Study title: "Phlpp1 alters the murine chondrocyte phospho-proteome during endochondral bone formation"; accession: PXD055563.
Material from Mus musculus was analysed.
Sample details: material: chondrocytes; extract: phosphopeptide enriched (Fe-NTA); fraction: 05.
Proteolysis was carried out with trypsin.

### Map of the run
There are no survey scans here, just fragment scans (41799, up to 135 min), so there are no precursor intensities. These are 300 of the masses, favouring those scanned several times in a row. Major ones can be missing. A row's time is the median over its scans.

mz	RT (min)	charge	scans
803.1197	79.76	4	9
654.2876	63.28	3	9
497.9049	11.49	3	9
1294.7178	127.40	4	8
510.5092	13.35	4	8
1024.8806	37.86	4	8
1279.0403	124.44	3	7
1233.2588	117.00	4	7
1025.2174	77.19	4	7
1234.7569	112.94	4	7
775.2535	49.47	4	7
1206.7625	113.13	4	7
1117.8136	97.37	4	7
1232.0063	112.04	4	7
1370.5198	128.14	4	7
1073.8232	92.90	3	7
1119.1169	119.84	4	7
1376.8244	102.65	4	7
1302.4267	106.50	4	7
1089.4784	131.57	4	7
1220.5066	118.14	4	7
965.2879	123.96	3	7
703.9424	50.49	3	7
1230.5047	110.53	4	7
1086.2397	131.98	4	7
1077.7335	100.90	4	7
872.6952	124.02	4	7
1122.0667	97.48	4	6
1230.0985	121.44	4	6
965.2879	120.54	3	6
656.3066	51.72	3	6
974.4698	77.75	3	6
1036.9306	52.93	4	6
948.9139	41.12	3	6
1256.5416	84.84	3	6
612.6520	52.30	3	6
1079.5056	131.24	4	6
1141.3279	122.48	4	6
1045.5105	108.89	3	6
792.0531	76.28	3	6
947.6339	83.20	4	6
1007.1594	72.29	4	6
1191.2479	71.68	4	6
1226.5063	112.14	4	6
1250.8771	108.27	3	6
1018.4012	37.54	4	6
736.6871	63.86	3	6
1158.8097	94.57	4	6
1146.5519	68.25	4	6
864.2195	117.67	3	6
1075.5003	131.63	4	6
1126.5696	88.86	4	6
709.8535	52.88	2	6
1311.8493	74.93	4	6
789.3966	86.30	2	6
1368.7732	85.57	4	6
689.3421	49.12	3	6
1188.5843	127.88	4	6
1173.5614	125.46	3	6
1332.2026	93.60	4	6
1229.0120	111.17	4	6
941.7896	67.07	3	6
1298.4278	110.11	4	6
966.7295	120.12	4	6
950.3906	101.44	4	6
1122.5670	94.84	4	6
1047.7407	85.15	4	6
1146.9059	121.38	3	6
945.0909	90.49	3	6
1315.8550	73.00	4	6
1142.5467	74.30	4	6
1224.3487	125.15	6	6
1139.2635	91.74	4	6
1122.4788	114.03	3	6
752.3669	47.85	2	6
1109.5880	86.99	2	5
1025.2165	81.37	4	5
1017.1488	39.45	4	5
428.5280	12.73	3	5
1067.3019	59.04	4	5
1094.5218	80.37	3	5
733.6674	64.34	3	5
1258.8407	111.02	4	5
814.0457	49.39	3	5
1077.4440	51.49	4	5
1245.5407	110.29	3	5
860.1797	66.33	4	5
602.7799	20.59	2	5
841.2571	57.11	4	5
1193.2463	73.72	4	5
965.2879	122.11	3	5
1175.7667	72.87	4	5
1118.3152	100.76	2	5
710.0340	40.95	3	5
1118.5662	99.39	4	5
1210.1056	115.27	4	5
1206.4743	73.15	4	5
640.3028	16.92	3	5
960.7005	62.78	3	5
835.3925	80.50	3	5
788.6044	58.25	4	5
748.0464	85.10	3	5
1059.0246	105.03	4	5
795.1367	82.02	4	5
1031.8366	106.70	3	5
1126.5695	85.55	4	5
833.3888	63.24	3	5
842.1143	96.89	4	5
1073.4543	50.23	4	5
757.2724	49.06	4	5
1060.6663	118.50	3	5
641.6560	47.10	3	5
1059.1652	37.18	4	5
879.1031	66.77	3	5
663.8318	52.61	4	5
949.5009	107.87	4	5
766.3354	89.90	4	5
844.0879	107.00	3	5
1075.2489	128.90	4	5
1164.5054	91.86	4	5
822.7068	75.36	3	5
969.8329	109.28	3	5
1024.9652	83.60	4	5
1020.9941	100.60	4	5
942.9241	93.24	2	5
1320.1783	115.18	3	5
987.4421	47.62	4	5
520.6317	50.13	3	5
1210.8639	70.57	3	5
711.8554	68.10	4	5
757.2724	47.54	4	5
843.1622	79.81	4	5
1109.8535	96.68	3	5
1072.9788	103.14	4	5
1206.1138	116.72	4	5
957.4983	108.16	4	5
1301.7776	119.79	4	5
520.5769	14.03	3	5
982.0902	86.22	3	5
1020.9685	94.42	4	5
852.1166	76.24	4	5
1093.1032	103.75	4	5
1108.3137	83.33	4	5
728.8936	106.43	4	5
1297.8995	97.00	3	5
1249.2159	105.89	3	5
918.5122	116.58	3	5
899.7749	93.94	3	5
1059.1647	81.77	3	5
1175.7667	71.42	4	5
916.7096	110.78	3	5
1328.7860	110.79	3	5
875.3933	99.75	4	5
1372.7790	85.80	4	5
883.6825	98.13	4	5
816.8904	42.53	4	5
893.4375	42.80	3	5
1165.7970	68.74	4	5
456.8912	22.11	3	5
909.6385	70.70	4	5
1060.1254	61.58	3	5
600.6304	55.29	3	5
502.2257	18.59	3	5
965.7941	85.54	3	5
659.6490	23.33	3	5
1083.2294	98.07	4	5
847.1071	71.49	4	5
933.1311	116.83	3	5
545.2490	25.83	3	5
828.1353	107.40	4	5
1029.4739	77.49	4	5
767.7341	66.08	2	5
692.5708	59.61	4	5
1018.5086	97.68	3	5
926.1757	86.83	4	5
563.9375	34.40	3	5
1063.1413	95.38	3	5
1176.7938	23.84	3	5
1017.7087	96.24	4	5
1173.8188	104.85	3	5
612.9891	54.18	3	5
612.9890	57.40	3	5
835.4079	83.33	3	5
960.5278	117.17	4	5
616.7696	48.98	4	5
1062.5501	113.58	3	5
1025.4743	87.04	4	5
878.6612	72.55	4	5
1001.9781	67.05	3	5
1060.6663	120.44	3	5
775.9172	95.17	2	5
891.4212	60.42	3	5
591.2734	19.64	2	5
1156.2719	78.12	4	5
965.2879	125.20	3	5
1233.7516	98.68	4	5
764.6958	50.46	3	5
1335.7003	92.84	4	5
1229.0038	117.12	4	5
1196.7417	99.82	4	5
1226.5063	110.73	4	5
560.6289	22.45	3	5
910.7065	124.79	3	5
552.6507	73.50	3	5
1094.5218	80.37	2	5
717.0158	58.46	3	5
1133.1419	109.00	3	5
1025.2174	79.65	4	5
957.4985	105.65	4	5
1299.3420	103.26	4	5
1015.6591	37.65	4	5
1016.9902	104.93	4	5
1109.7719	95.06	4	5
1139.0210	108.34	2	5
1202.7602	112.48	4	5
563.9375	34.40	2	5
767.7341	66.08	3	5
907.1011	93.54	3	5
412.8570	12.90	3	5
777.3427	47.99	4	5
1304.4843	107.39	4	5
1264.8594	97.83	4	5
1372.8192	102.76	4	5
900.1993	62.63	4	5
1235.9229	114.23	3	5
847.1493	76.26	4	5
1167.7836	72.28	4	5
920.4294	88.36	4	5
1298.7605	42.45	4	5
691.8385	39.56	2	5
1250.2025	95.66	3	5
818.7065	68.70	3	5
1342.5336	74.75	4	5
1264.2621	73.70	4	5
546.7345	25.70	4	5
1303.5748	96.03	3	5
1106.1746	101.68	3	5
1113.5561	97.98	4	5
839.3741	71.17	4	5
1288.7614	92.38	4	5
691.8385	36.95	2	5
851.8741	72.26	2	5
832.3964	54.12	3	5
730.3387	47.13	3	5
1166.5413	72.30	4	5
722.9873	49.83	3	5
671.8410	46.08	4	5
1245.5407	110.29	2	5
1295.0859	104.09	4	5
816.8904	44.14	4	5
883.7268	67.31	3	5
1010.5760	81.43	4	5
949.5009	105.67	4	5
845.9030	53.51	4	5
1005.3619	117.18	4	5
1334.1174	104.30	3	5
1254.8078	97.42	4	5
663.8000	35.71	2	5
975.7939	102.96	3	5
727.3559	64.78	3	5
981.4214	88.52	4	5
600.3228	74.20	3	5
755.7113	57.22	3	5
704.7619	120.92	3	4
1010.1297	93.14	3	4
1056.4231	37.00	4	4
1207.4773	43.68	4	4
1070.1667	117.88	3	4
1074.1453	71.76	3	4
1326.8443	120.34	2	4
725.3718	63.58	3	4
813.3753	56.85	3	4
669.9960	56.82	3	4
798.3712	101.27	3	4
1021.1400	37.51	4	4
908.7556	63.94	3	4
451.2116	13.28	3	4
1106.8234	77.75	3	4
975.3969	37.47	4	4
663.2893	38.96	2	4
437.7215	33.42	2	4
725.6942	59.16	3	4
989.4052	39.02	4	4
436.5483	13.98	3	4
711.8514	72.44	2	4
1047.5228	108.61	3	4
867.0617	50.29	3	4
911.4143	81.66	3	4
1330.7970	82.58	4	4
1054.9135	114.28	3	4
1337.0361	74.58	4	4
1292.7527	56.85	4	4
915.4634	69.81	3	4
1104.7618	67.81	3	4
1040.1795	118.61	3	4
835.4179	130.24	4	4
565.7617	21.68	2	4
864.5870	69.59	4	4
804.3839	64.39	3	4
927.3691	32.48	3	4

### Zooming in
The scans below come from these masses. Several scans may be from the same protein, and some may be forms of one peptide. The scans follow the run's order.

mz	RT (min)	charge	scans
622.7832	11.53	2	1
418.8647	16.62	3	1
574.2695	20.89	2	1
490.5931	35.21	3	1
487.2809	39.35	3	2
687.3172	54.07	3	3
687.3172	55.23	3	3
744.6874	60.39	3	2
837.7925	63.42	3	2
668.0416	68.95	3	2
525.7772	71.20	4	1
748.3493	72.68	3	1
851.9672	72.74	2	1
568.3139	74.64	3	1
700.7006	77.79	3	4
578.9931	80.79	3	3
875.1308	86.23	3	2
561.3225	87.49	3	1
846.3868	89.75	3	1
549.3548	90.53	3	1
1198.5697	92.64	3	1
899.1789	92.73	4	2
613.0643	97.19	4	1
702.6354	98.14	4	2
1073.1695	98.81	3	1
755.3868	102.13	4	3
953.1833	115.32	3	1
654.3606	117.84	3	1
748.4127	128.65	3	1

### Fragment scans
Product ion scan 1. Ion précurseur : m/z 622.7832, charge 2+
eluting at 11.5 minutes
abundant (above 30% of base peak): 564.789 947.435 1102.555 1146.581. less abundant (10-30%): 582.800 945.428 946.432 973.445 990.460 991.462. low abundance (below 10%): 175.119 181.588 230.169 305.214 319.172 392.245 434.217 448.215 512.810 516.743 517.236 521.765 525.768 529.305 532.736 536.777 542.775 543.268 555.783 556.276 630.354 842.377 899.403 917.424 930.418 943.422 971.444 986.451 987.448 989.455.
Sequence: [TMTpro]-SHTS[Phospho]EGSR (90%)
From: Protein NDRG1 (Ndrg1, Q62433)
Peak identities: 319.172 [y(3)]; 175.119 [y(1)]; 392.245 [b(1)]; 448.215 [y(4)]; 529.305 [b(2)]; 517.236 [y(5)-H3PO4]; 630.354 [b(3)]; 305.214 [cleaved tag]

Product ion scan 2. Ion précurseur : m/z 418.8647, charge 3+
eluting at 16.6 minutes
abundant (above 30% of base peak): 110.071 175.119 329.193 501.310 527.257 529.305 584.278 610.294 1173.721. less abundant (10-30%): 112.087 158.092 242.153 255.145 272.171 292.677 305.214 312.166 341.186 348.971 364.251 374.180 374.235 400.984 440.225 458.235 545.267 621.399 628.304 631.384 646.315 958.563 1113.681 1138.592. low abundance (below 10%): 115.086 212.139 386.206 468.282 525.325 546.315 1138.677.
Sequence: [TMTpro]-SHT[Phospho]SEGPR (45%) or [TMTpro]-SHTS[Phospho]EGPR (25%) or [TMTpro]-S[Phospho]HTSEGPR (25%)
Same sequence; the site is what is uncertain.
From: Protein NDRG1 (Ndrg1, Q62433)
Peak identities, assuming the first: 110.071 [imm. H]; 501.310 [a(2)]; 329.193 [y(3)]; 175.119 [y(1)]; 527.257 [y(5)-H2O]; 529.305 [b(2)]; 255.145 [y(2)-NH3]; 305.214 [cleaved tag]; 628.304 [y(6)-H3PO4]; 364.251 [a(1)]; 458.235 [y(4)]; 545.267 [y(5)]; 312.166 [y(3)-NH3]; 272.171 [y(2)]; 112.087 [imm. R-NH3]; 440.225 [y(4)-H2O]; 158.092 [y(1)-NH3]; 386.206 [prec-H3PO4+++]

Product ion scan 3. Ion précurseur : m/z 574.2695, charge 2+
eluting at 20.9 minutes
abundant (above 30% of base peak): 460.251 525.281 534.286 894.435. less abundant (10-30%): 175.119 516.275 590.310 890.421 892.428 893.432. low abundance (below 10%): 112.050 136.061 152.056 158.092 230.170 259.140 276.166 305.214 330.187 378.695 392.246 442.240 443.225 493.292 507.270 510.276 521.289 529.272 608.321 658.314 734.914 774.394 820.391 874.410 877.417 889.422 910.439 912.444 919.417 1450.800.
Sequence: [TMTpro]-SES[Phospho]PSTR (99%)
From: Scaffold attachment factor B1 (Safb, D3YXK2) (or a close relative)
Peak identities: 525.281 [prec-H3PO4++]; 460.251 [y(4)]; 590.310 [b(3)-H3PO4]; 175.119 [y(1)]; 529.272 [y(5)-H3PO4]; 521.289 [b(2)]; 443.225 [y(4)-NH3]; 392.246 [b(1)]; 276.166 [y(2)]; 442.240 [y(4)-H2O]; 305.214 [cleaved tag]; 158.092 [y(1)-NH3]; 774.394 [b(5)-H3PO4]; 493.292 [a(2)]; 658.314 [y(6)-H3PO4]; 259.140 [y(2)-NH3]

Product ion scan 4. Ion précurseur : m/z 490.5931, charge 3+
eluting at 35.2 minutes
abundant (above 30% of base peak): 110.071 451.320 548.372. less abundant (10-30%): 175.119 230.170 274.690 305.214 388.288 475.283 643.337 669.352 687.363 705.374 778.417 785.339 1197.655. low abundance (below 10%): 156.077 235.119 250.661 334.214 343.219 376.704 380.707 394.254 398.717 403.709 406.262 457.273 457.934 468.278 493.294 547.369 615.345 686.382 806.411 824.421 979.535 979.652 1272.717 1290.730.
Sequence: [TMTpro]-TS[Phospho]PDHPK[TMTpro] (98%)
From: FHF complex subunit HOOK interacting protein 2A (Fhip2a, Q8CDM8)
Peak identities: 548.372 [y(2)]; 110.071 [imm. H]; 451.320 [y(1)]; 475.283 [b(2)-H3PO4]; 274.690 [y(2)++]; 305.214 [cleaved tag]; 687.363 [b(4)-H3PO4]; 785.339 [b(4)]; 824.421 [b(5)-H3PO4]; 406.262 [b(1)]; 343.219 [y(3)++]; 457.934 [prec-H3PO4+++]; 235.119 [internal HP]

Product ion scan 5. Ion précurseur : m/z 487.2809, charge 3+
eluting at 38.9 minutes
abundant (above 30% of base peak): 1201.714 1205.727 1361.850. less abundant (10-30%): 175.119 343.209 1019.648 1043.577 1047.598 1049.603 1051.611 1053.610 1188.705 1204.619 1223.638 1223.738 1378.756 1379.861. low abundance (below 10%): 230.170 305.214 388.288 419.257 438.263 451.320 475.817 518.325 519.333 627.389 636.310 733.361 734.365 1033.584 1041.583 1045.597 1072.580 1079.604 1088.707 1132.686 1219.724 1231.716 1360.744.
Sequence: [TMTpro]-NVK[TMTpro]S[Phospho]PAR (99%)
From: Condensin-2 complex subunit D3 (Ncapd3, Q6ZQK0) (or a close relative)
Peak identities: 343.209 [y(3)]; 175.119 [y(1)]; 1019.648 [b(4)-H3PO4]; 305.214 [cleaved tag]; 419.257 [b(1)]; 1041.583 [y(6)]; 518.325 [b(2)]; 475.817 [b(3)++]

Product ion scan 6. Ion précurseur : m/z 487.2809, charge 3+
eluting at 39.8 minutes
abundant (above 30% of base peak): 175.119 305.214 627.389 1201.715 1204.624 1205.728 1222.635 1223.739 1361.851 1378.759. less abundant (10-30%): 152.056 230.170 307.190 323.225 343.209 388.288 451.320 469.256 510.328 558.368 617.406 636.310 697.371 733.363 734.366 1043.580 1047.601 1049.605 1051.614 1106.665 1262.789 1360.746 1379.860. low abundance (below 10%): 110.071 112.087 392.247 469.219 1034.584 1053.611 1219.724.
Sequence: [TMTpro]-NVK[TMTpro]S[Phospho]PAR (90%)
From: Condensin-2 complex subunit D3 (Ncapd3, Q6ZQK0) (or a close relative)
Peak identities: 175.119 [y(1)]; 305.214 [cleaved tag]; 343.209 [y(3)]; 510.328 [b(4)-H3PO4++]; 112.087 [imm. R-NH3]

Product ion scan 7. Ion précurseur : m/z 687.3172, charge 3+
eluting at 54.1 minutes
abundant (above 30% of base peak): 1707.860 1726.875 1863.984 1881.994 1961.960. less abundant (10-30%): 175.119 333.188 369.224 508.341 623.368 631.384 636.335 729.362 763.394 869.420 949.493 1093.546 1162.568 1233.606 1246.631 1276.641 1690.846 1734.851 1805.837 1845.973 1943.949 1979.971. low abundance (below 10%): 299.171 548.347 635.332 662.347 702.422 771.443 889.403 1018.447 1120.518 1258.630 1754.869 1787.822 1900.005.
Sequence: [TMTpro]-SRT[Phospho]AS[Phospho]GSSVTSLEGTR (75%) or [TMTpro]-S[Phospho]RTAS[Phospho]GSSVTSLEGTR (20%)
Same sequence; the site is what is uncertain.
From: Protein NDRG1 (Ndrg1, Q62433)
Peak identities, assuming the first: 631.384 [b(3)-H3PO4]; 1093.546 [y(11)]; 763.394 [y(7)]; 1233.606 [y(13)-H3PO4]; 729.362 [b(3)]; 333.188 [y(3)]; 1162.568 [y(12)-H3PO4]; 869.420 [b(5)-H3PO4]; 175.119 [y(1)]; 949.493 [y(9)]; 662.347 [y(6)]; 702.422 [b(4)-H3PO4]; 548.347 [b(2)]

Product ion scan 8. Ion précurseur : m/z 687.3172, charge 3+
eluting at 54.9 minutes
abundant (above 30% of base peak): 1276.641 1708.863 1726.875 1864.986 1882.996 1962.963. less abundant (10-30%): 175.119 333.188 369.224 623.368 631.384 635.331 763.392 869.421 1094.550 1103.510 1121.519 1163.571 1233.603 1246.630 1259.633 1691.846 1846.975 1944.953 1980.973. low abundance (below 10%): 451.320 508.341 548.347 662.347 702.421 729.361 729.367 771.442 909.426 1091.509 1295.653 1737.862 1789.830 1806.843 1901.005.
Sequence: [TMTpro]-SRT[Phospho]AS[Phospho]GSSVTSLEGTR (45%) or [TMTpro]-SRT[Phospho]ASGSS[Phospho]VTSLEGTR (15%) or [TMTpro]-SRT[Phospho]ASGS[Phospho]SVTSLEGTR (15%)
Same sequence; the site is what is uncertain.
From: Protein NDRG1 (Ndrg1, Q62433), if the peptide is right
Peak identities, assuming the first: 631.384 [b(3)-H3PO4]; 333.188 [y(3)]; 763.392 [y(7)]; 175.119 [y(1)]; 1233.603 [y(13)-H3PO4]; 869.421 [b(5)-H3PO4]; 662.347 [y(6)]; 702.421 [b(4)-H3PO4]; 729.361 [b(3)]; 548.347 [b(2)]

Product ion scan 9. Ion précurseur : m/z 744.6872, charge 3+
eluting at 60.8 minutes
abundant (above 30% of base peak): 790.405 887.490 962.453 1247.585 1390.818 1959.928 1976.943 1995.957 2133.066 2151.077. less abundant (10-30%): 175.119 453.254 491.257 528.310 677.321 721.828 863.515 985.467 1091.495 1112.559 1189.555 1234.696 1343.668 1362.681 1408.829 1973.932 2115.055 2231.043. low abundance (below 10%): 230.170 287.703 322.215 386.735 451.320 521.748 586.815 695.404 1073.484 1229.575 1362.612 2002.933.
Sequence: [TMTpro]-LRS[Phospho]EDGVEGDLGETQSR (99%)
From: AHNAK nucleoprotein (Ahnak, E9Q616)
Peak identities: 1247.585 [y(12)]; 790.405 [y(7)]; 962.453 [y(9)]; 887.490 [b(5)-H3PO4]; 985.467 [b(5)]; 677.321 [y(6)]; 1091.495 [y(10)]; 491.257 [y(4)]; 721.828 [b(10)++]; 175.119 [y(1)]; 386.735 [b(4)-H3PO4++]; 322.215 [b(3)-H3PO4++]; 1073.484 [y(10)-H2O]; 287.703 [b(2)++]; 586.815 [b(8)-H3PO4++]; 1229.575 [y(12)-H2O]; 1362.612 [y(13)]; 521.748 [b(6)++]

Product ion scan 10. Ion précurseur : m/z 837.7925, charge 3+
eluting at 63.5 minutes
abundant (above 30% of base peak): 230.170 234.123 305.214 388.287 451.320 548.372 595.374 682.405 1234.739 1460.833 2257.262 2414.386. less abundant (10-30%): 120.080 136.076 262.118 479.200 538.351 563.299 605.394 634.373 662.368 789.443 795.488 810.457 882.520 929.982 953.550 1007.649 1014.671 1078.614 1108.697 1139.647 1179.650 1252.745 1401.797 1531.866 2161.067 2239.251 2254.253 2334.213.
Sequence: [TMTpro]-GK[TMTpro]GGVTGS[Phospho]PEASISGSK[TMTpro] (98%)
From: AHNAK nucleoprotein (Ahnak, E9Q616)
Peak identities: 682.405 [y(4)]; 1234.739 [b(8)-H3PO4]; 451.320 [y(1)]; 595.374 [y(3)]; 1460.833 [b(10)-H3PO4]; 305.214 [cleaved tag]; 882.520 [y(6)]; 1007.649 [b(5)]; 1179.650 [y(9)]; 1531.866 [b(11)-H3PO4]; 953.550 [y(7)]; 538.351 [y(2)]; 1108.697 [b(6)]; 795.488 [y(5)]

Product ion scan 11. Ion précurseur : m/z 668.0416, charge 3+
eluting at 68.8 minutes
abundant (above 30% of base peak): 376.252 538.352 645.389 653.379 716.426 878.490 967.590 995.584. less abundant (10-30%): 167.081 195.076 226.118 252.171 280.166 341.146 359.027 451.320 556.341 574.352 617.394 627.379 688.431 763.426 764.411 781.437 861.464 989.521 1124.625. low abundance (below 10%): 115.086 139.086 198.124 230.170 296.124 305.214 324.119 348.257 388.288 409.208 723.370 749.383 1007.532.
Sequence: [TMTpro]-APTAALS[Dehydrated]PEPQDSK[TMTpro] (85%)
From: Scaffold attachment factor B1 (Safb, D3YXK2) (or a close relative)
Peak identities: 878.490 [y(5)]; 716.426 [b(5)]; 967.590 [a(8)]; 645.389 [b(4)]; 376.252 [b(1)]; 653.379 [y(3)]; 538.352 [y(2)]; 995.584 [b(8)]; 167.081 [internal S[Dehydrated]P]; 574.352 [b(3)]; 451.320 [y(1)]; 781.437 [y(4)]; 627.379 [b(4)-H2O]; 764.411 [y(4)-NH3]; 861.464 [y(5)-NH3]; 1124.625 [b(9)]; 556.341 [b(3)-H2O]; 226.118 [internal PQ]; 989.521 [y(6)-H2O]; 763.426 [y(4)-H2O]; 617.394 [a(4)]; 280.166 [internal LS[Dehydrated]P]; 688.431 [a(5)]; 341.146 [internal PQD]; 305.214 [cleaved tag]; 409.208 [internal LS[Dehydrated]PE]; 348.257 [a(1)]; 1007.532 [y(6)]; 296.124 [internal S[Dehydrated]PE]; 139.086 [internal S[Dehydrated]P-CO]; 198.124 [internal PQ-CO]

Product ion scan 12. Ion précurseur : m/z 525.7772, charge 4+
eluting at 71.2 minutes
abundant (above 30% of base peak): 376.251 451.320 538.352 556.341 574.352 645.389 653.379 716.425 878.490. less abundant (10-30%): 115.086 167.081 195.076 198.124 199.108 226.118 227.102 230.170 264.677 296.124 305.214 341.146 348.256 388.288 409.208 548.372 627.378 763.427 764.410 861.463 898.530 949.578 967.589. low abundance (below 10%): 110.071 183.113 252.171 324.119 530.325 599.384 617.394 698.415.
Relative to scan 11, this peptide measures about 97.98 Da heavier. The peaks in common include scan 11's b(1), b(3), b(4), b(5), y(1), y(2), y(3) and y(5).
Sequence: [TMTpro]-APTAALS[Phospho]PEPQDSK[TMTpro] (99%)
From: Scaffold attachment factor B1 (Safb, D3YXK2) (or a close relative)
Peak identities: 376.251 [b(1)]; 451.320 [y(1)]; 653.379 [y(3)]; 645.389 [b(4)]; 538.352 [y(2)]; 878.490 [y(5)]; 716.425 [b(5)]; 556.341 [b(3)-H2O]; 574.352 [b(3)]; 305.214 [cleaved tag]; 627.378 [b(4)-H2O]; 226.118 [internal PQ]; 341.146 [internal PQD]; 348.256 [a(1)]; 764.410 [y(4)-NH3]; 227.102 [internal PE]; 198.124 [internal PQ-CO]; 898.530 [b(7)-H3PO4]; 763.427 [y(4)-H2O]; 199.108 [internal PT]; 861.463 [y(5)-NH3]; 698.415 [b(5)-H2O]; 617.394 [a(4)]

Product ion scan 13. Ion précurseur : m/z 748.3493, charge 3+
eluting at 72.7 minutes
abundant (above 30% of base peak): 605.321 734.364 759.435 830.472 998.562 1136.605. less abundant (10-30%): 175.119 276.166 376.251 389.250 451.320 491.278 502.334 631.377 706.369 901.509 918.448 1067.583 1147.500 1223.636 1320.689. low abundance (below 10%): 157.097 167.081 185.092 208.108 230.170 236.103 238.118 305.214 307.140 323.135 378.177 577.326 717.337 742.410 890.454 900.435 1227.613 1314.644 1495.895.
Sequence: [TMTpro]-ADNEPSC[Carbamidomethyl]S[Phospho]PAAQELLTR (99%)
From: Protein TANC1 (Tanc1, Q0VGY8)
Peak identities: 734.364 [b(4)]; 830.472 [y(7)]; 998.562 [y(9)]; 605.321 [b(3)]; 759.435 [y(6)]; 901.509 [y(8)]; 706.369 [a(4)]; 491.278 [b(2)]; 631.377 [y(5)]; 1067.583 [y(10)-H3PO4]; 502.334 [y(4)]; 918.448 [b(6)]; 376.251 [b(1)]; 175.119 [y(1)]; 389.250 [y(3)]; 276.166 [y(2)]; 1147.500 [b(8)-H3PO4]; 305.214 [cleaved tag]; 900.435 [b(6)-H2O]; 157.097 [internal PS-CO]; 185.092 [internal PS]; 1227.613 [y(11)-H3PO4]; 1314.644 [y(12)-H3PO4]; 742.410 [y(6)-NH3]; 717.337 [b(4)-NH3]; 577.326 [a(3)]; 167.081 [internal PS-H2O]; 890.454 [a(6)]

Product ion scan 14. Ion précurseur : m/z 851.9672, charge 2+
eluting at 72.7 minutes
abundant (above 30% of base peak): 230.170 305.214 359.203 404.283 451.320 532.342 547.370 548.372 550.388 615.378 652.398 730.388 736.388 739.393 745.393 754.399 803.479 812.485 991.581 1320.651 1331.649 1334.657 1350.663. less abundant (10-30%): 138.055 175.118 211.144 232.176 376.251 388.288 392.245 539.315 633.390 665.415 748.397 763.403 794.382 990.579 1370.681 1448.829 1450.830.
Sequence: [TMTpro]-VQT[Phospho]PEVDVK[TMTpro] (99%)
From: AHNAK nucleoprotein (Ahnak, E9Q616)
Peak identities: 615.378 [b(3)-H3PO4]; 451.320 [y(1)]; 404.283 [b(1)]; 305.214 [cleaved tag]; 550.388 [y(2)]; 532.342 [b(2)]; 990.579 [y(6)]; 665.415 [y(3)]

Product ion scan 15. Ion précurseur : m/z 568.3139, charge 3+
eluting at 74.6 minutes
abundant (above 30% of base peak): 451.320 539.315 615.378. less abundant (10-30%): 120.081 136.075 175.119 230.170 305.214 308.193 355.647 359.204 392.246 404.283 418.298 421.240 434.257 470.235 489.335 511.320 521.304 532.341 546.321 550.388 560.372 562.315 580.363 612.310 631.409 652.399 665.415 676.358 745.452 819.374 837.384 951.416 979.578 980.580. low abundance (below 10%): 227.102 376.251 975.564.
Same neutral mass as scan 14, in a different charge state, but 2 min later. The peaks in common include that scan's b(1), b(2), y(1), y(2) and y(3).
Sequence: [TMTpro]-VQT[Phospho]PEVDVK[TMTpro] (99%)
From: AHNAK nucleoprotein (Ahnak, E9Q616)
Peak identities: 451.320 [y(1)]; 615.378 [b(3)-H3PO4]; 665.415 [y(3)]; 562.315 [prec-H2O+++]; 404.283 [b(1)]; 532.341 [b(2)]; 305.214 [cleaved tag]; 550.388 [y(2)]

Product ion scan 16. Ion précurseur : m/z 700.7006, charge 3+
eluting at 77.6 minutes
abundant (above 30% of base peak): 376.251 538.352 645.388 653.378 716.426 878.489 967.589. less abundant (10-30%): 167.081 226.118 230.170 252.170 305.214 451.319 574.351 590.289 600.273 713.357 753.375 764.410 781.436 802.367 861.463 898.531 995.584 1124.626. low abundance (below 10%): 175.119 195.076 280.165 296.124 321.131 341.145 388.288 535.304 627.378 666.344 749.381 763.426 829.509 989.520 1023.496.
Same neutral mass as scan 12, at another charge, but 6 min later. The peaks in common include scan 12's b(1), b(3), b(4), b(5), y(1), y(2), y(3) and y(5).
Sequence: [TMTpro]-APTAALS[Phospho]PEPQDSK[TMTpro] (99%)
From: Scaffold attachment factor B1 (Safb, D3YXK2) (or a close relative)
Peak identities: 878.489 [y(5)]; 716.426 [b(5)]; 653.378 [y(3)]; 376.251 [b(1)]; 645.388 [b(4)]; 538.352 [y(2)]; 451.319 [y(1)]; 1124.626 [b(9)-H3PO4]; 995.584 [b(8)-H3PO4]; 898.531 [b(7)-H3PO4]; 226.118 [internal PQ]; 574.351 [b(3)]; 781.436 [y(4)]; 861.463 [y(5)-NH3]; 764.410 [y(4)-NH3]; 305.214 [cleaved tag]; 341.145 [internal PQD]; 763.426 [y(4)-H2O]; 627.378 [b(4)-H2O]; 829.509 [b(6)]; 989.520 [y(6)-H2O]

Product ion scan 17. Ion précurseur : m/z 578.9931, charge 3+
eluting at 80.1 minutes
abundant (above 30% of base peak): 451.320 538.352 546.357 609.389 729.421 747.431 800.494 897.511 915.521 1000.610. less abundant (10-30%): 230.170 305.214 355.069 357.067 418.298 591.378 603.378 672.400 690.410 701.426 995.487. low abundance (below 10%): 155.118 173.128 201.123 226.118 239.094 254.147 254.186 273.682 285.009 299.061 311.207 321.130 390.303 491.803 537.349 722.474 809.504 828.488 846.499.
Sequence: [TMTpro]-LQGSGVS[Phospho]LASK[TMTpro] (98%)
From: AHNAK nucleoprotein (Ahnak, E9Q616)
Peak identities: 538.352 [y(2)]; 609.389 [y(3)]; 915.521 [b(7)-H3PO4]; 729.421 [b(5)-H2O]; 747.431 [b(5)]; 451.320 [y(1)]; 546.357 [b(2)]; 418.298 [b(1)]; 690.410 [b(4)]; 672.400 [b(4)-H2O]; 603.378 [b(3)]; 305.214 [cleaved tag]; 995.487 [b(7)-H2O]; 591.378 [y(3)-H2O]; 846.499 [b(6)]; 722.474 [y(4)]; 828.488 [b(6)-H2O]; 390.303 [a(1)]

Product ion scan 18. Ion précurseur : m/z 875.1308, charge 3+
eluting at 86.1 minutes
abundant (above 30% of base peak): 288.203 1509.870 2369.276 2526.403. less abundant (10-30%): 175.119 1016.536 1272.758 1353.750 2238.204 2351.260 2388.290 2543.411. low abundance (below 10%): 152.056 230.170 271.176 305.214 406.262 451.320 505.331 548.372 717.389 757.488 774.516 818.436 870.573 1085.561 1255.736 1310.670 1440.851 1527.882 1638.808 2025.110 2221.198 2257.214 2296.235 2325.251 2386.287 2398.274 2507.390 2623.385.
Sequence: [TMTpro]-TVIRLPSGSGPAS[Phospho]PTTGSAVDIR (98%)
From: AHNAK nucleoprotein (Ahnak, E9Q616)
Peak identities: 288.203 [y(2)]; 1509.870 [b(13)-H3PO4]; 1016.536 [y(10)]; 2238.204 [b(21)-H3PO4]; 175.119 [y(1)]; 1272.758 [b(10)]; 1638.808 [y(18)-H3PO4]; 2623.385 [prec]; 757.488 [b(4)-NH3]; 870.573 [b(5)-NH3]; 717.389 [y(7)]; 1440.851 [b(12)]; 406.262 [b(1)]; 271.176 [y(2)-NH3]; 818.436 [y(8)]; 305.214 [cleaved tag]; 1085.561 [y(11)-H3PO4]; 505.331 [b(2)]; 774.516 [b(4)]; 1255.736 [b(10)-NH3]; 1310.670 [y(14)-H3PO4]

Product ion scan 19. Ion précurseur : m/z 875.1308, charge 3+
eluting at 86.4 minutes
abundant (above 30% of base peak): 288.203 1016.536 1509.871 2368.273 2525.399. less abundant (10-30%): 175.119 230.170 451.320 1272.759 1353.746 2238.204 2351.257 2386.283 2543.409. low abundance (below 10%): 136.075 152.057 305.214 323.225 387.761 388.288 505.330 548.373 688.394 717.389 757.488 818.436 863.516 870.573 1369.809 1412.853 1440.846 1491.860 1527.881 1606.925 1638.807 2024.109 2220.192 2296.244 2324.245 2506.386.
Same precursor as scan 18 and at about the same time. Shared peaks include that scan's b(2), b(10), b(12), y(1), y(2), y(7), y(8) and y(10).
Sequence: [TMTpro]-TVIRLPSGSGPAS[Phospho]PTTGSAVDIR (98%)
From: AHNAK nucleoprotein (Ahnak, E9Q616)
Peak identities: 288.203 [y(2)]; 1509.871 [b(13)-H3PO4]; 1016.536 [y(10)]; 2238.204 [b(21)-H3PO4]; 175.119 [y(1)]; 1272.759 [b(10)]; 305.214 [cleaved tag]; 870.573 [b(5)-NH3]; 505.330 [b(2)]; 1638.807 [y(18)-H3PO4]; 717.389 [y(7)]; 2024.109 [b(19)-H3PO4]; 1440.846 [b(12)]; 818.436 [y(8)]; 1412.853 [a(12)]; 1369.809 [b(11)]; 1606.925 [b(14)-H3PO4]; 757.488 [b(4)-NH3]; 387.761 [b(4)++]

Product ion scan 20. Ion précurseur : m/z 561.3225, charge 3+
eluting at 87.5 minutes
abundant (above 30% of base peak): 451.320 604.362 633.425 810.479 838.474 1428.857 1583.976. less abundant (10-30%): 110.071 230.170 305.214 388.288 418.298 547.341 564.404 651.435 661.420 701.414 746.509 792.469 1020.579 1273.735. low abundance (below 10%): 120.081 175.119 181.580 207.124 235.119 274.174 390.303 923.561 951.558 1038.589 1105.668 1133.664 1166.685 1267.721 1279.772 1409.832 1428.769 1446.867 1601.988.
Sequence: [TMTpro]-LEGPHLS[Phospho]LK[TMTpro] (99%)
From: AHNAK nucleoprotein (Ahnak, E9Q616)
Peak identities: 604.362 [b(3)]; 810.479 [a(5)]; 838.474 [b(5)]; 451.320 [y(1)]; 633.425 [y(3)-H3PO4]; 1020.579 [b(7)-H3PO4]; 746.509 [y(4)-H3PO4]; 564.404 [y(2)]; 418.298 [b(1)]; 305.214 [cleaved tag]; 110.071 [imm. H]; 547.341 [b(2)]; 701.414 [b(4)]; 951.558 [b(6)]; 1133.664 [b(8)-H3PO4]; 390.303 [a(1)]; 1166.685 [y(8)-H3PO4]; 207.124 [internal PH-CO]; 235.119 [internal PH]; 923.561 [a(6)]

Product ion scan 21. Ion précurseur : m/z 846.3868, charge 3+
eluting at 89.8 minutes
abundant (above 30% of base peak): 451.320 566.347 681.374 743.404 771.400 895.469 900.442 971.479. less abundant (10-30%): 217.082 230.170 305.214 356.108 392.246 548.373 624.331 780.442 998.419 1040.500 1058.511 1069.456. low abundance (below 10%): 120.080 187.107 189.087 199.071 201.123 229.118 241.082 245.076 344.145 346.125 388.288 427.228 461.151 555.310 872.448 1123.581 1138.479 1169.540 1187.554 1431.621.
Sequence: [TMTpro]-SYS[Phospho]FEASEEDLDVDDK[TMTpro] (99%)
From: Homeobox-containing protein 1 (Hmbox1, Q8BJA3)
Peak identities: 900.442 [b(5)-H3PO4]; 681.374 [y(3)]; 771.400 [b(4)-H3PO4]; 451.320 [y(1)]; 566.347 [y(2)]; 971.479 [b(6)-H3PO4]; 895.469 [y(5)]; 780.442 [y(4)]; 624.331 [b(3)-H3PO4]; 998.419 [b(5)]; 217.082 [internal SE]; 305.214 [cleaved tag]; 1069.456 [b(6)]; 1058.511 [b(7)-H3PO4]; 392.246 [b(1)]; 555.310 [b(2)]; 1431.621 [b(10)-H3PO4]; 1138.479 [b(7)-H2O]; 1187.554 [b(8)-H3PO4]; 229.118 [internal DL]; 245.076 [internal ED]; 344.145 [internal DLD]; 199.071 [internal SE-H2O]; 189.087 [internal SE-CO]; 1123.581 [y(7)]; 346.125 [internal SEE]; 201.123 [internal DL-CO]; 120.080 [imm. F]; 461.151 [internal SEED]

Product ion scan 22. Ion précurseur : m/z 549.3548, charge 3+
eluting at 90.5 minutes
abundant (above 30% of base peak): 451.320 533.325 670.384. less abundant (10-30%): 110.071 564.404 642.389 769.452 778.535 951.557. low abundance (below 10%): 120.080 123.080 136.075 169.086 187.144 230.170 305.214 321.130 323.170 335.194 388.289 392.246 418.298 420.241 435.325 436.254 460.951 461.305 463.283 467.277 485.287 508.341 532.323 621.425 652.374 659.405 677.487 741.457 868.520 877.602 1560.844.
Sequence: [TMTpro]-LDHVVTIIK[TMTpro] (99%)
From: Protein arginine N-methyltransferase 1 (Prmt1, Q9JIF0)
Peak identities: 670.384 [b(3)]; 533.325 [b(2)]; 451.320 [y(1)]; 564.404 [y(2)]; 769.452 [b(4)]; 951.557 [b(6)-H2O]; 110.071 [imm. H]; 642.389 [a(3)]; 778.535 [y(4)]; 877.602 [y(5)]; 305.214 [cleaved tag]; 868.520 [b(5)]; 741.457 [a(4)]; 677.487 [y(3)]; 418.298 [b(1)]; 485.287 [b(6)++]; 652.374 [b(3)-H2O]

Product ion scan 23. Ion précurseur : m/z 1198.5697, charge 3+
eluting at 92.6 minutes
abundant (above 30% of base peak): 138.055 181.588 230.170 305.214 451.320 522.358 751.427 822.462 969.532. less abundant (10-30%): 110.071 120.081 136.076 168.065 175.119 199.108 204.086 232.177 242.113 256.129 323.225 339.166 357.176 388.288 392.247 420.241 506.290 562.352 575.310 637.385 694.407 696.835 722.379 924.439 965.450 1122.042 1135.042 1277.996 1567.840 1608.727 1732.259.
Sequence: [TMTpro]-SNS[Phospho]FSDEREFSAPSTPTGTLEFAGGDAK[TMTpro] (65%) or [TMTpro]-SNSFS[Phospho]DEREFSAPSTPTGTLEFAGGDAK[TMTpro] (15%)
Same sequence; the site is what is uncertain.
From: AHNAK nucleoprotein (Ahnak, E9Q616), if the peptide is right
Peak identities, assuming the first: 451.320 [y(1)]; 751.427 [y(5)]; 522.358 [y(2)]; 305.214 [cleaved tag]; 969.532 [y(7)]; 822.462 [y(6)]; 575.310 [b(3)-H3PO4]; 357.176 [internal APST]; 506.290 [b(2)]; 392.247 [b(1)]; 722.379 [b(4)-H3PO4]; 924.439 [b(6)-H3PO4]; 637.385 [y(3)]; 199.108 [internal TP]; 256.129 [internal SAP]; 694.407 [y(4)]; 1567.840 [y(13)]; 120.081 [imm. F]

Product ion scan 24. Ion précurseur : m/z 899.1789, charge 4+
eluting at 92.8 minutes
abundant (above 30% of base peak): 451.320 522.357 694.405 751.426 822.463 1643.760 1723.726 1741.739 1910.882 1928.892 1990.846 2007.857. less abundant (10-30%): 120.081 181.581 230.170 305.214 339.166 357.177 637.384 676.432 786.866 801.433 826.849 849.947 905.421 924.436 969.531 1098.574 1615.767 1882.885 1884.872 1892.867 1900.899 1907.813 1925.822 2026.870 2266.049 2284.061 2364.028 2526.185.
Sequence: [TMTpro]-SNS[Phospho]FSDEREFSAPSTPTGTLEFAGGDAK[TMTpro] (45%) or [TMTpro]-S[Phospho]NSFSDEREFSAPSTPTGTLEFAGGDAK[TMTpro] (20%) or [TMTpro]-SNSFS[Phospho]DEREFSAPSTPTGTLEFAGGDAK[TMTpro] (20%)
Same sequence; the site is what is uncertain.
From: AHNAK nucleoprotein (Ahnak, E9Q616)
Peak identities, assuming the first: 751.426 [y(5)]; 451.320 [y(1)]; 1643.760 [b(12)-H3PO4]; 522.357 [y(2)]; 1723.726 [b(12)-H2O]; 1741.739 [b(12)]; 1928.892 [b(15)-H3PO4]; 822.463 [y(6)]; 694.405 [y(4)]; 969.531 [y(7)]; 2026.870 [b(15)]; 120.081 [imm. F]; 637.384 [y(3)]; 1907.813 [b(14)-H2O]; 1925.822 [b(14)]; 305.214 [cleaved tag]; 924.436 [b(6)-H3PO4]; 826.849 [b(11)-H2O++]; 786.866 [b(11)-H3PO4++]; 1098.574 [y(8)]; 357.177 [internal APST]

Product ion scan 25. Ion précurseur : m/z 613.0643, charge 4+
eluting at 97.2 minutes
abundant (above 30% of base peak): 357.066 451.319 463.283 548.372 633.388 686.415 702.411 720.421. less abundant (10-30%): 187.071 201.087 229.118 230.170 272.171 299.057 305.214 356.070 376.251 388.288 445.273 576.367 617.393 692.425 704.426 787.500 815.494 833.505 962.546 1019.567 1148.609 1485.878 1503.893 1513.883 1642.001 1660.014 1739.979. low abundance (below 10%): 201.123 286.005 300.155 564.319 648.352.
Sequence: [TMTpro]-ASLGSLEGEVEAEASS[Phospho]PK[TMTpro] (95%)
From: AHNAK nucleoprotein (Ahnak, E9Q616)
Peak identities: 548.372 [y(2)]; 720.421 [b(5)]; 702.411 [b(5)-H2O]; 451.319 [y(1)]; 633.388 [b(4)]; 463.283 [b(2)]; 576.367 [b(3)]; 833.505 [b(6)]; 376.251 [b(1)]; 305.214 [cleaved tag]; 815.494 [b(6)-H2O]; 617.393 [y(3)-H3PO4]; 962.546 [b(7)]; 201.087 [internal EA]; 229.118 [internal EV]; 692.425 [a(5)]; 1148.609 [b(9)]; 1019.567 [b(8)]; 445.273 [b(2)-H2O]; 187.071 [internal EG]; 704.426 [y(4)-H3PO4]; 201.123 [internal SL]; 300.155 [internal LEG]

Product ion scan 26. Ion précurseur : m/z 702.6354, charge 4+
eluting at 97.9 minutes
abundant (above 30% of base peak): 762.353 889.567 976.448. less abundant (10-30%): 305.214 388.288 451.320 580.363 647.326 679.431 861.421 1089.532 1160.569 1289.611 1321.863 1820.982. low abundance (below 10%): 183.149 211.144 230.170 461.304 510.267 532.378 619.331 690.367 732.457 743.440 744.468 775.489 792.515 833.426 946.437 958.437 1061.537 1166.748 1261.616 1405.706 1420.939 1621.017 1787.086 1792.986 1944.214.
Sequence: [Acetyl]-S[Phospho]RELHDVDLAEVK[TMTpro]PLVEK[TMTpro] (99%)
From: Protein NDRG1 (Ndrg1, Q62433)
Peak identities: 976.448 [b(8)-H3PO4]; 762.353 [b(6)-H3PO4]; 889.567 [y(5)]; 1089.532 [b(9)-H3PO4]; 1289.611 [b(11)-H3PO4]; 1160.569 [b(10)-H3PO4]; 1820.982 [b(13)-H3PO4]; 580.363 [y(2)]; 451.320 [y(1)]; 679.431 [y(3)]; 305.214 [cleaved tag]; 1321.863 [y(6)]; 861.421 [b(7)-H3PO4]; 647.326 [b(5)-H3PO4]; 732.457 [internal AEVK[TMTpro]]; 1621.017 [y(9)]; 775.489 [y(8)++]; 510.267 [b(4)-H3PO4]; 183.149 [internal PL-CO]; 211.144 [internal PL]; 1420.939 [y(7)]; 792.515 [y(4)]; 532.378 [internal VK[TMTpro]]

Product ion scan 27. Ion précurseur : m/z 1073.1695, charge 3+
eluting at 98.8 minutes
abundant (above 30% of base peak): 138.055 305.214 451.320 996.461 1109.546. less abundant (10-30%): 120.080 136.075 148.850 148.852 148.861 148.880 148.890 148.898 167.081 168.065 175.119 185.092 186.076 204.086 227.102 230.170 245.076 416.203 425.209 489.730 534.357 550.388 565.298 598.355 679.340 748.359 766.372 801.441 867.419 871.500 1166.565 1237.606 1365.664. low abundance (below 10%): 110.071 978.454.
Sequence: [TMTpro]-MEGGSTEIGAQMPSLEGGLS[Phospho]TSDM[Oxidation]K[TMTpro] (30%) or [TMTpro]-MEGGSTEIGAQMPSLEGGLSTS[Phospho]DM[Oxidation]K[TMTpro] (30%) or [TMTpro]-MEGGSTEIGAQMPSLEGGLST[Phospho]SDM[Oxidation]K[TMTpro] (20%) or [TMTpro]-MEGGSTEIGAQMPS[Phospho]LEGGLSTSDM[Oxidation]K[TMTpro] (5%)
Same sequence; the site is what is uncertain.
From: AHNAK nucleoprotein (Ahnak, E9Q616)
Peak identities, assuming the first: 996.461 [b(7)]; 451.320 [y(1)]; 305.214 [cleaved tag]; 1109.546 [b(8)]; 1365.664 [b(11)]; 679.340 [b(4)]; 1237.606 [b(10)]; 598.355 [y(2)]; 766.372 [b(5)]; 748.359 [b(5)-H2O]; 867.419 [b(6)]; 1166.565 [b(9)]; 185.092 [internal PS]; 534.357 [y(2)-CH4SO]; 565.298 [b(2)]; 167.081 [internal PS-H2O]; 978.454 [b(7)-H2O]

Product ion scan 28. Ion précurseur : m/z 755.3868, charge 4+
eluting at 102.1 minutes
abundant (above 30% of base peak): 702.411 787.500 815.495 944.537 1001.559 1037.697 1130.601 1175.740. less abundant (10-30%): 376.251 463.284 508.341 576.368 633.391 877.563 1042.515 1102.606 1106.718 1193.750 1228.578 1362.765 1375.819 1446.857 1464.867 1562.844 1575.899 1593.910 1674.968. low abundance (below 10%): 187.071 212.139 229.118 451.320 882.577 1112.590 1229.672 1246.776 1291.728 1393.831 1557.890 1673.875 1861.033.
Compared with scan 25, this peptide measures about 569.29 Da heavier. The peaks in common include scan 25's b(1), b(2), b(3), b(4) and y(1).
Sequence: [TMTpro]-ASLGS[Phospho]LEGEVEAEASS[Phospho]PK[TMTpro]GK[TMTpro] (98%)
From: AHNAK nucleoprotein (Ahnak, E9Q616)
Peak identities: 1037.697 [y(4)]; 815.495 [b(6)-H3PO4]; 944.537 [b(7)-H3PO4]; 702.411 [b(5)-H3PO4]; 1130.601 [b(9)-H3PO4]; 1001.559 [b(8)-H3PO4]; 1193.750 [y(6)-H3PO4]; 576.368 [b(3)]; 1106.718 [y(5)-H3PO4]; 1042.515 [b(7)]; 508.341 [y(2)]; 463.284 [b(2)]; 1228.578 [b(9)]; 376.251 [b(1)]; 1593.910 [y(10)-H3PO4]; 1362.765 [y(7)]; 633.391 [b(4)]; 1562.844 [y(9)]; 1464.867 [y(9)-H3PO4]; 1291.728 [y(6)]; 229.118 [internal EV]; 1393.831 [y(8)-H3PO4]; 187.071 [internal EG]; 1229.672 [b(10)-H3PO4]; 451.320 [y(1)]; 1673.875 [y(10)-H2O]

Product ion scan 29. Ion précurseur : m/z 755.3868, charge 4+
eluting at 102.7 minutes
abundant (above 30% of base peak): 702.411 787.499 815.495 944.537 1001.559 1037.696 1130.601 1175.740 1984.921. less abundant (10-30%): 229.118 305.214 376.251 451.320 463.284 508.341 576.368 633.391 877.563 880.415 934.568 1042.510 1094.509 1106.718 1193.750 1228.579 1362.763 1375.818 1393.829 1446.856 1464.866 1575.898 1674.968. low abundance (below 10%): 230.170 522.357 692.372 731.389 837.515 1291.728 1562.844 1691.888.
Same precursor as scan 28. The peaks in common include scan 28's b(7), b(9), y(1), y(2), y(4), y(6), y(7) and y(9).
Sequence: [TMTpro]-ASLGS[Phospho]LEGEVEAEASS[Phospho]PK[TMTpro]GK[TMTpro] (98%)
From: AHNAK nucleoprotein (Ahnak, E9Q616)
Peak identities: 1037.696 [y(4)]; 815.495 [b(6)-H3PO4]; 944.537 [b(7)-H3PO4]; 702.411 [b(5)-H3PO4]; 1130.601 [b(9)-H3PO4]; 1001.559 [b(8)-H3PO4]; 451.320 [y(1)]; 1193.750 [y(6)-H3PO4]; 1106.718 [y(5)-H3PO4]; 576.368 [b(3)]; 508.341 [y(2)]; 376.251 [b(1)]; 463.284 [b(2)]; 1042.510 [b(7)]; 1228.579 [b(9)]; 633.391 [b(4)]; 305.214 [cleaved tag]; 1362.763 [y(7)]; 1464.866 [y(9)-H3PO4]; 1393.829 [y(8)-H3PO4]; 229.118 [internal EV]; 1291.728 [y(6)]; 1562.844 [y(9)]; 1691.888 [y(10)]

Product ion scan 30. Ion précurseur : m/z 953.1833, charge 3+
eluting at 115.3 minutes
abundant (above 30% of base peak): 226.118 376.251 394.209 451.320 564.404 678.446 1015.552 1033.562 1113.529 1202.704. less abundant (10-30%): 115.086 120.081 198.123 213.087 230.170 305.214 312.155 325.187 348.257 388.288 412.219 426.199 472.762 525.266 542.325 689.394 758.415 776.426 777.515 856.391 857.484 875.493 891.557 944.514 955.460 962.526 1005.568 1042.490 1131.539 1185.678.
Sequence: [TMTpro]-APS[Phospho]FSVSAPQVSIPDVNVNLK[TMTpro] (99%)
From: AHNAK nucleoprotein (Ahnak, E9Q616)
Peak identities: 376.251 [b(1)]; 1202.704 [y(8)]; 226.118 [internal PQ]; 451.320 [y(1)]; 678.446 [y(3)]; 1033.562 [b(8)-H3PO4]; 1113.529 [b(8)-H2O]; 564.404 [y(2)]; 325.187 [internal PQV]; 776.426 [b(5)-H3PO4]; 213.087 [internal PD]; 962.526 [b(7)-H3PO4]; 689.394 [b(4)-H3PO4]; 891.557 [y(5)]; 426.199 [internal PDVN]; 1042.490 [b(7)-H2O]; 875.493 [b(6)-H3PO4]; 305.214 [cleaved tag]; 777.515 [y(4)]; 525.266 [internal PDVNV]; 955.460 [b(6)-H2O]; 856.391 [b(5)-H2O]; 1131.539 [b(8)]; 542.325 [b(3)-H3PO4]; 348.257 [a(1)]; 312.155 [internal PDV]; 1185.678 [y(8)-NH3]; 412.219 [internal PQVS]; 198.123 [internal PQ-CO]; 120.081 [imm. F]

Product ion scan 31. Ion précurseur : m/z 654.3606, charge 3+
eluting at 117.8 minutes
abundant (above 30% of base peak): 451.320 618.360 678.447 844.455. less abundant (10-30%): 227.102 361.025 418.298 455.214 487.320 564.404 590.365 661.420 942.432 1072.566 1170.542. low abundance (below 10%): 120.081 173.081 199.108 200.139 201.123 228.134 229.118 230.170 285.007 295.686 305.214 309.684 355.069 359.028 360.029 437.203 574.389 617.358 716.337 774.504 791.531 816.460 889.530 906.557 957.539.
Sequence: [TMTpro]-IS[Phospho]MPEIDLNLK[TMTpro] (99%)
From: AHNAK nucleoprotein (Ahnak, E9Q616)
Peak identities: 618.360 [b(3)-H3PO4]; 451.320 [y(1)]; 844.455 [b(5)-H3PO4]; 678.447 [y(3)]; 1072.566 [b(7)-H3PO4]; 564.404 [y(2)]; 455.214 [internal PEID]; 227.102 [internal PE]; 942.432 [b(5)]; 487.320 [b(2)-H3PO4]; 661.420 [y(3)-NH3]; 418.298 [b(1)]; 1170.542 [b(7)]; 305.214 [cleaved tag]; 201.123 [internal ID-CO]; 716.337 [b(3)]; 906.557 [y(5)]; 199.108 [internal PE-CO]; 229.118 [internal ID]; 889.530 [y(5)-NH3]; 791.531 [y(4)]; 774.504 [y(4)-NH3]; 200.139 [internal LN-CO]; 228.134 [internal LN]; 957.539 [b(6)-H3PO4]

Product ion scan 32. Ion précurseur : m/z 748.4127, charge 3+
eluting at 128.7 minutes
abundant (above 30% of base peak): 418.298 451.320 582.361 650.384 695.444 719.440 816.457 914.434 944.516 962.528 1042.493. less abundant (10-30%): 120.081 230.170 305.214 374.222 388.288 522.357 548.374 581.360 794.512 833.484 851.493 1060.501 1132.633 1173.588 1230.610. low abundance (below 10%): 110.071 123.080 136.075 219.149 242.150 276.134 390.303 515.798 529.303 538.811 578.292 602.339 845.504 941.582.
Sequence: [TMTpro]-LYS[Phospho]PSQIGAFVLMK[TMTpro] as its M+1 isotope (99%)
From: Stress-70 protein, mitochondrial (Hspa9, P38647)
Peak identities: 451.320 [y(1)]; 582.361 [y(2)]; 695.444 [y(3)]; 650.384 [b(3)-H3PO4]; 962.528 [b(6)-H3PO4]; 1042.493 [b(6)-H2O]; 418.298 [b(1)]; 914.434 [b(5)-H2O]; 1132.633 [b(8)-H3PO4]; 120.081 [imm. F]; 794.512 [y(4)]; 1230.610 [b(8)]; 1060.501 [b(6)]; 305.214 [cleaved tag]; 581.360 [b(2)]; 1173.588 [b(7)]; 276.134 [internal GAF]; 242.150 [internal QI]; 390.303 [a(1)]; 136.075 [imm. Y]; 941.582 [y(5)]

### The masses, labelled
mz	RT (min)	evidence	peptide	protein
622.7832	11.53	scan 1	[TMTpro]-SHTS[Phospho]EGSR	Ndrg1
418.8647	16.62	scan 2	[TMTpro]-SHT[Phospho]SEGPR (site uncertain)	Ndrg1
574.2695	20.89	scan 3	[TMTpro]-SES[Phospho]PSTR	Safb (or a close relative)
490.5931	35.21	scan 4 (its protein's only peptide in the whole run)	[TMTpro]-TS[Phospho]PDHPK[TMTpro]	Fhip2a (rests on one peptide)
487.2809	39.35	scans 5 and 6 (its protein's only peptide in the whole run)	[TMTpro]-NVK[TMTpro]S[Phospho]PAR	Ncapd3 (or a close relative) (rests on one peptide)
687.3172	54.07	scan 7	[TMTpro]-SRT[Phospho]AS[Phospho]GSSVTSLEGTR (site uncertain)	Ndrg1
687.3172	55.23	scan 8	[TMTpro]-SRT[Phospho]AS[Phospho]GSSVTSLEGTR (only a guess)	Ndrg1, if the peptide is right
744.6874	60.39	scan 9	[TMTpro]-LRS[Phospho]EDGVEGDLGETQSR	Ahnak
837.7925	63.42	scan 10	[TMTpro]-GK[TMTpro]GGVTGS[Phospho]PEASISGSK[TMTpro]	Ahnak
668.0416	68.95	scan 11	[TMTpro]-APTAALS[Dehydrated]PEPQDSK[TMTpro]	Safb (or a close relative)
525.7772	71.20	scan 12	[TMTpro]-APTAALS[Phospho]PEPQDSK[TMTpro]	Safb (or a close relative)
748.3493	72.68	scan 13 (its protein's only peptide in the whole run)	[TMTpro]-ADNEPSC[Carbamidomethyl]S[Phospho]PAAQELLTR	Tanc1 (rests on one peptide)
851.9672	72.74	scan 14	[TMTpro]-VQT[Phospho]PEVDVK[TMTpro]	Ahnak
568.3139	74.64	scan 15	[TMTpro]-VQT[Phospho]PEVDVK[TMTpro]	Ahnak
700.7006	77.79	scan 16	[TMTpro]-APTAALS[Phospho]PEPQDSK[TMTpro]	Safb (or a close relative)
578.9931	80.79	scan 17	[TMTpro]-LQGSGVS[Phospho]LASK[TMTpro]	Ahnak
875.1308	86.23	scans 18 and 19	[TMTpro]-TVIRLPSGSGPAS[Phospho]PTTGSAVDIR	Ahnak
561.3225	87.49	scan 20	[TMTpro]-LEGPHLS[Phospho]LK[TMTpro]	Ahnak
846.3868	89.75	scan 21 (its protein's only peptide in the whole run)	[TMTpro]-SYS[Phospho]FEASEEDLDVDDK[TMTpro]	Hmbox1 (rests on one peptide)
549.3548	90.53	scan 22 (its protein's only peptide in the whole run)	[TMTpro]-LDHVVTIIK[TMTpro]	Prmt1 (rests on one peptide)
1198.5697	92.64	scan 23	[TMTpro]-SNS[Phospho]FSDEREFSAPSTPTGTLEFAGGDAK[TMTpro] (uncertain)	Ahnak, if the peptide is right
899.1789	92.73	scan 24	[TMTpro]-SNS[Phospho]FSDEREFSAPSTPTGTLEFAGGDAK[TMTpro] (site uncertain)	Ahnak
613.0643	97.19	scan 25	[TMTpro]-ASLGSLEGEVEAEASS[Phospho]PK[TMTpro]	Ahnak
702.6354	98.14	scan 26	[Acetyl]-S[Phospho]RELHDVDLAEVK[TMTpro]PLVEK[TMTpro]	Ndrg1
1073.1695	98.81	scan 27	[TMTpro]-MEGGSTEIGAQMPSLEGGLS[Phospho]TSDM[Oxidation]K[TMTpro] (site uncertain)	Ahnak
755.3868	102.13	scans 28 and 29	[TMTpro]-ASLGS[Phospho]LEGEVEAEASS[Phospho]PK[TMTpro]GK[TMTpro]	Ahnak
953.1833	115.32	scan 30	[TMTpro]-APS[Phospho]FSVSAPQVSIPDVNVNLK[TMTpro]	Ahnak
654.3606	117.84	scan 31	[TMTpro]-IS[Phospho]MPEIDLNLK[TMTpro]	Ahnak
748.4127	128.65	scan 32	[TMTpro]-LYS[Phospho]PSQIGAFVLMK[TMTpro] as its M+1 isotope	Hspa9

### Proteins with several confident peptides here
- Scans 1, 2, 7 and 26: 4 peptides of Protein NDRG1 (Ndrg1, Q62433). These scans cover residues 2-19, 326-341, 344-351 and 354-361 of its 394 residues. Scan 8 may belong here too.
- Scans 3, 11, 12 and 16: 2 peptides of Scaffold attachment factor B1 (Safb, D3YXK2). These scans cover residues 296-302 and 360-373 of its 937 residues. Each could also come from a close relative.
- Scans 9, 10, 14, 15, 17, 18, 19, 20, 24, 25, 27, 28, 29, 30 and 31: 12 peptides of AHNAK nucleoprotein (Ahnak, E9Q616). These scans cover residues 134-150, 205-227, 3021-3031, 3092-3100, 4964-4984, 5028-5061, 5497-5513, 5521-5540, 5553-5580 and 5614-5624 of its 5656 residues. Scan 23 may belong here too.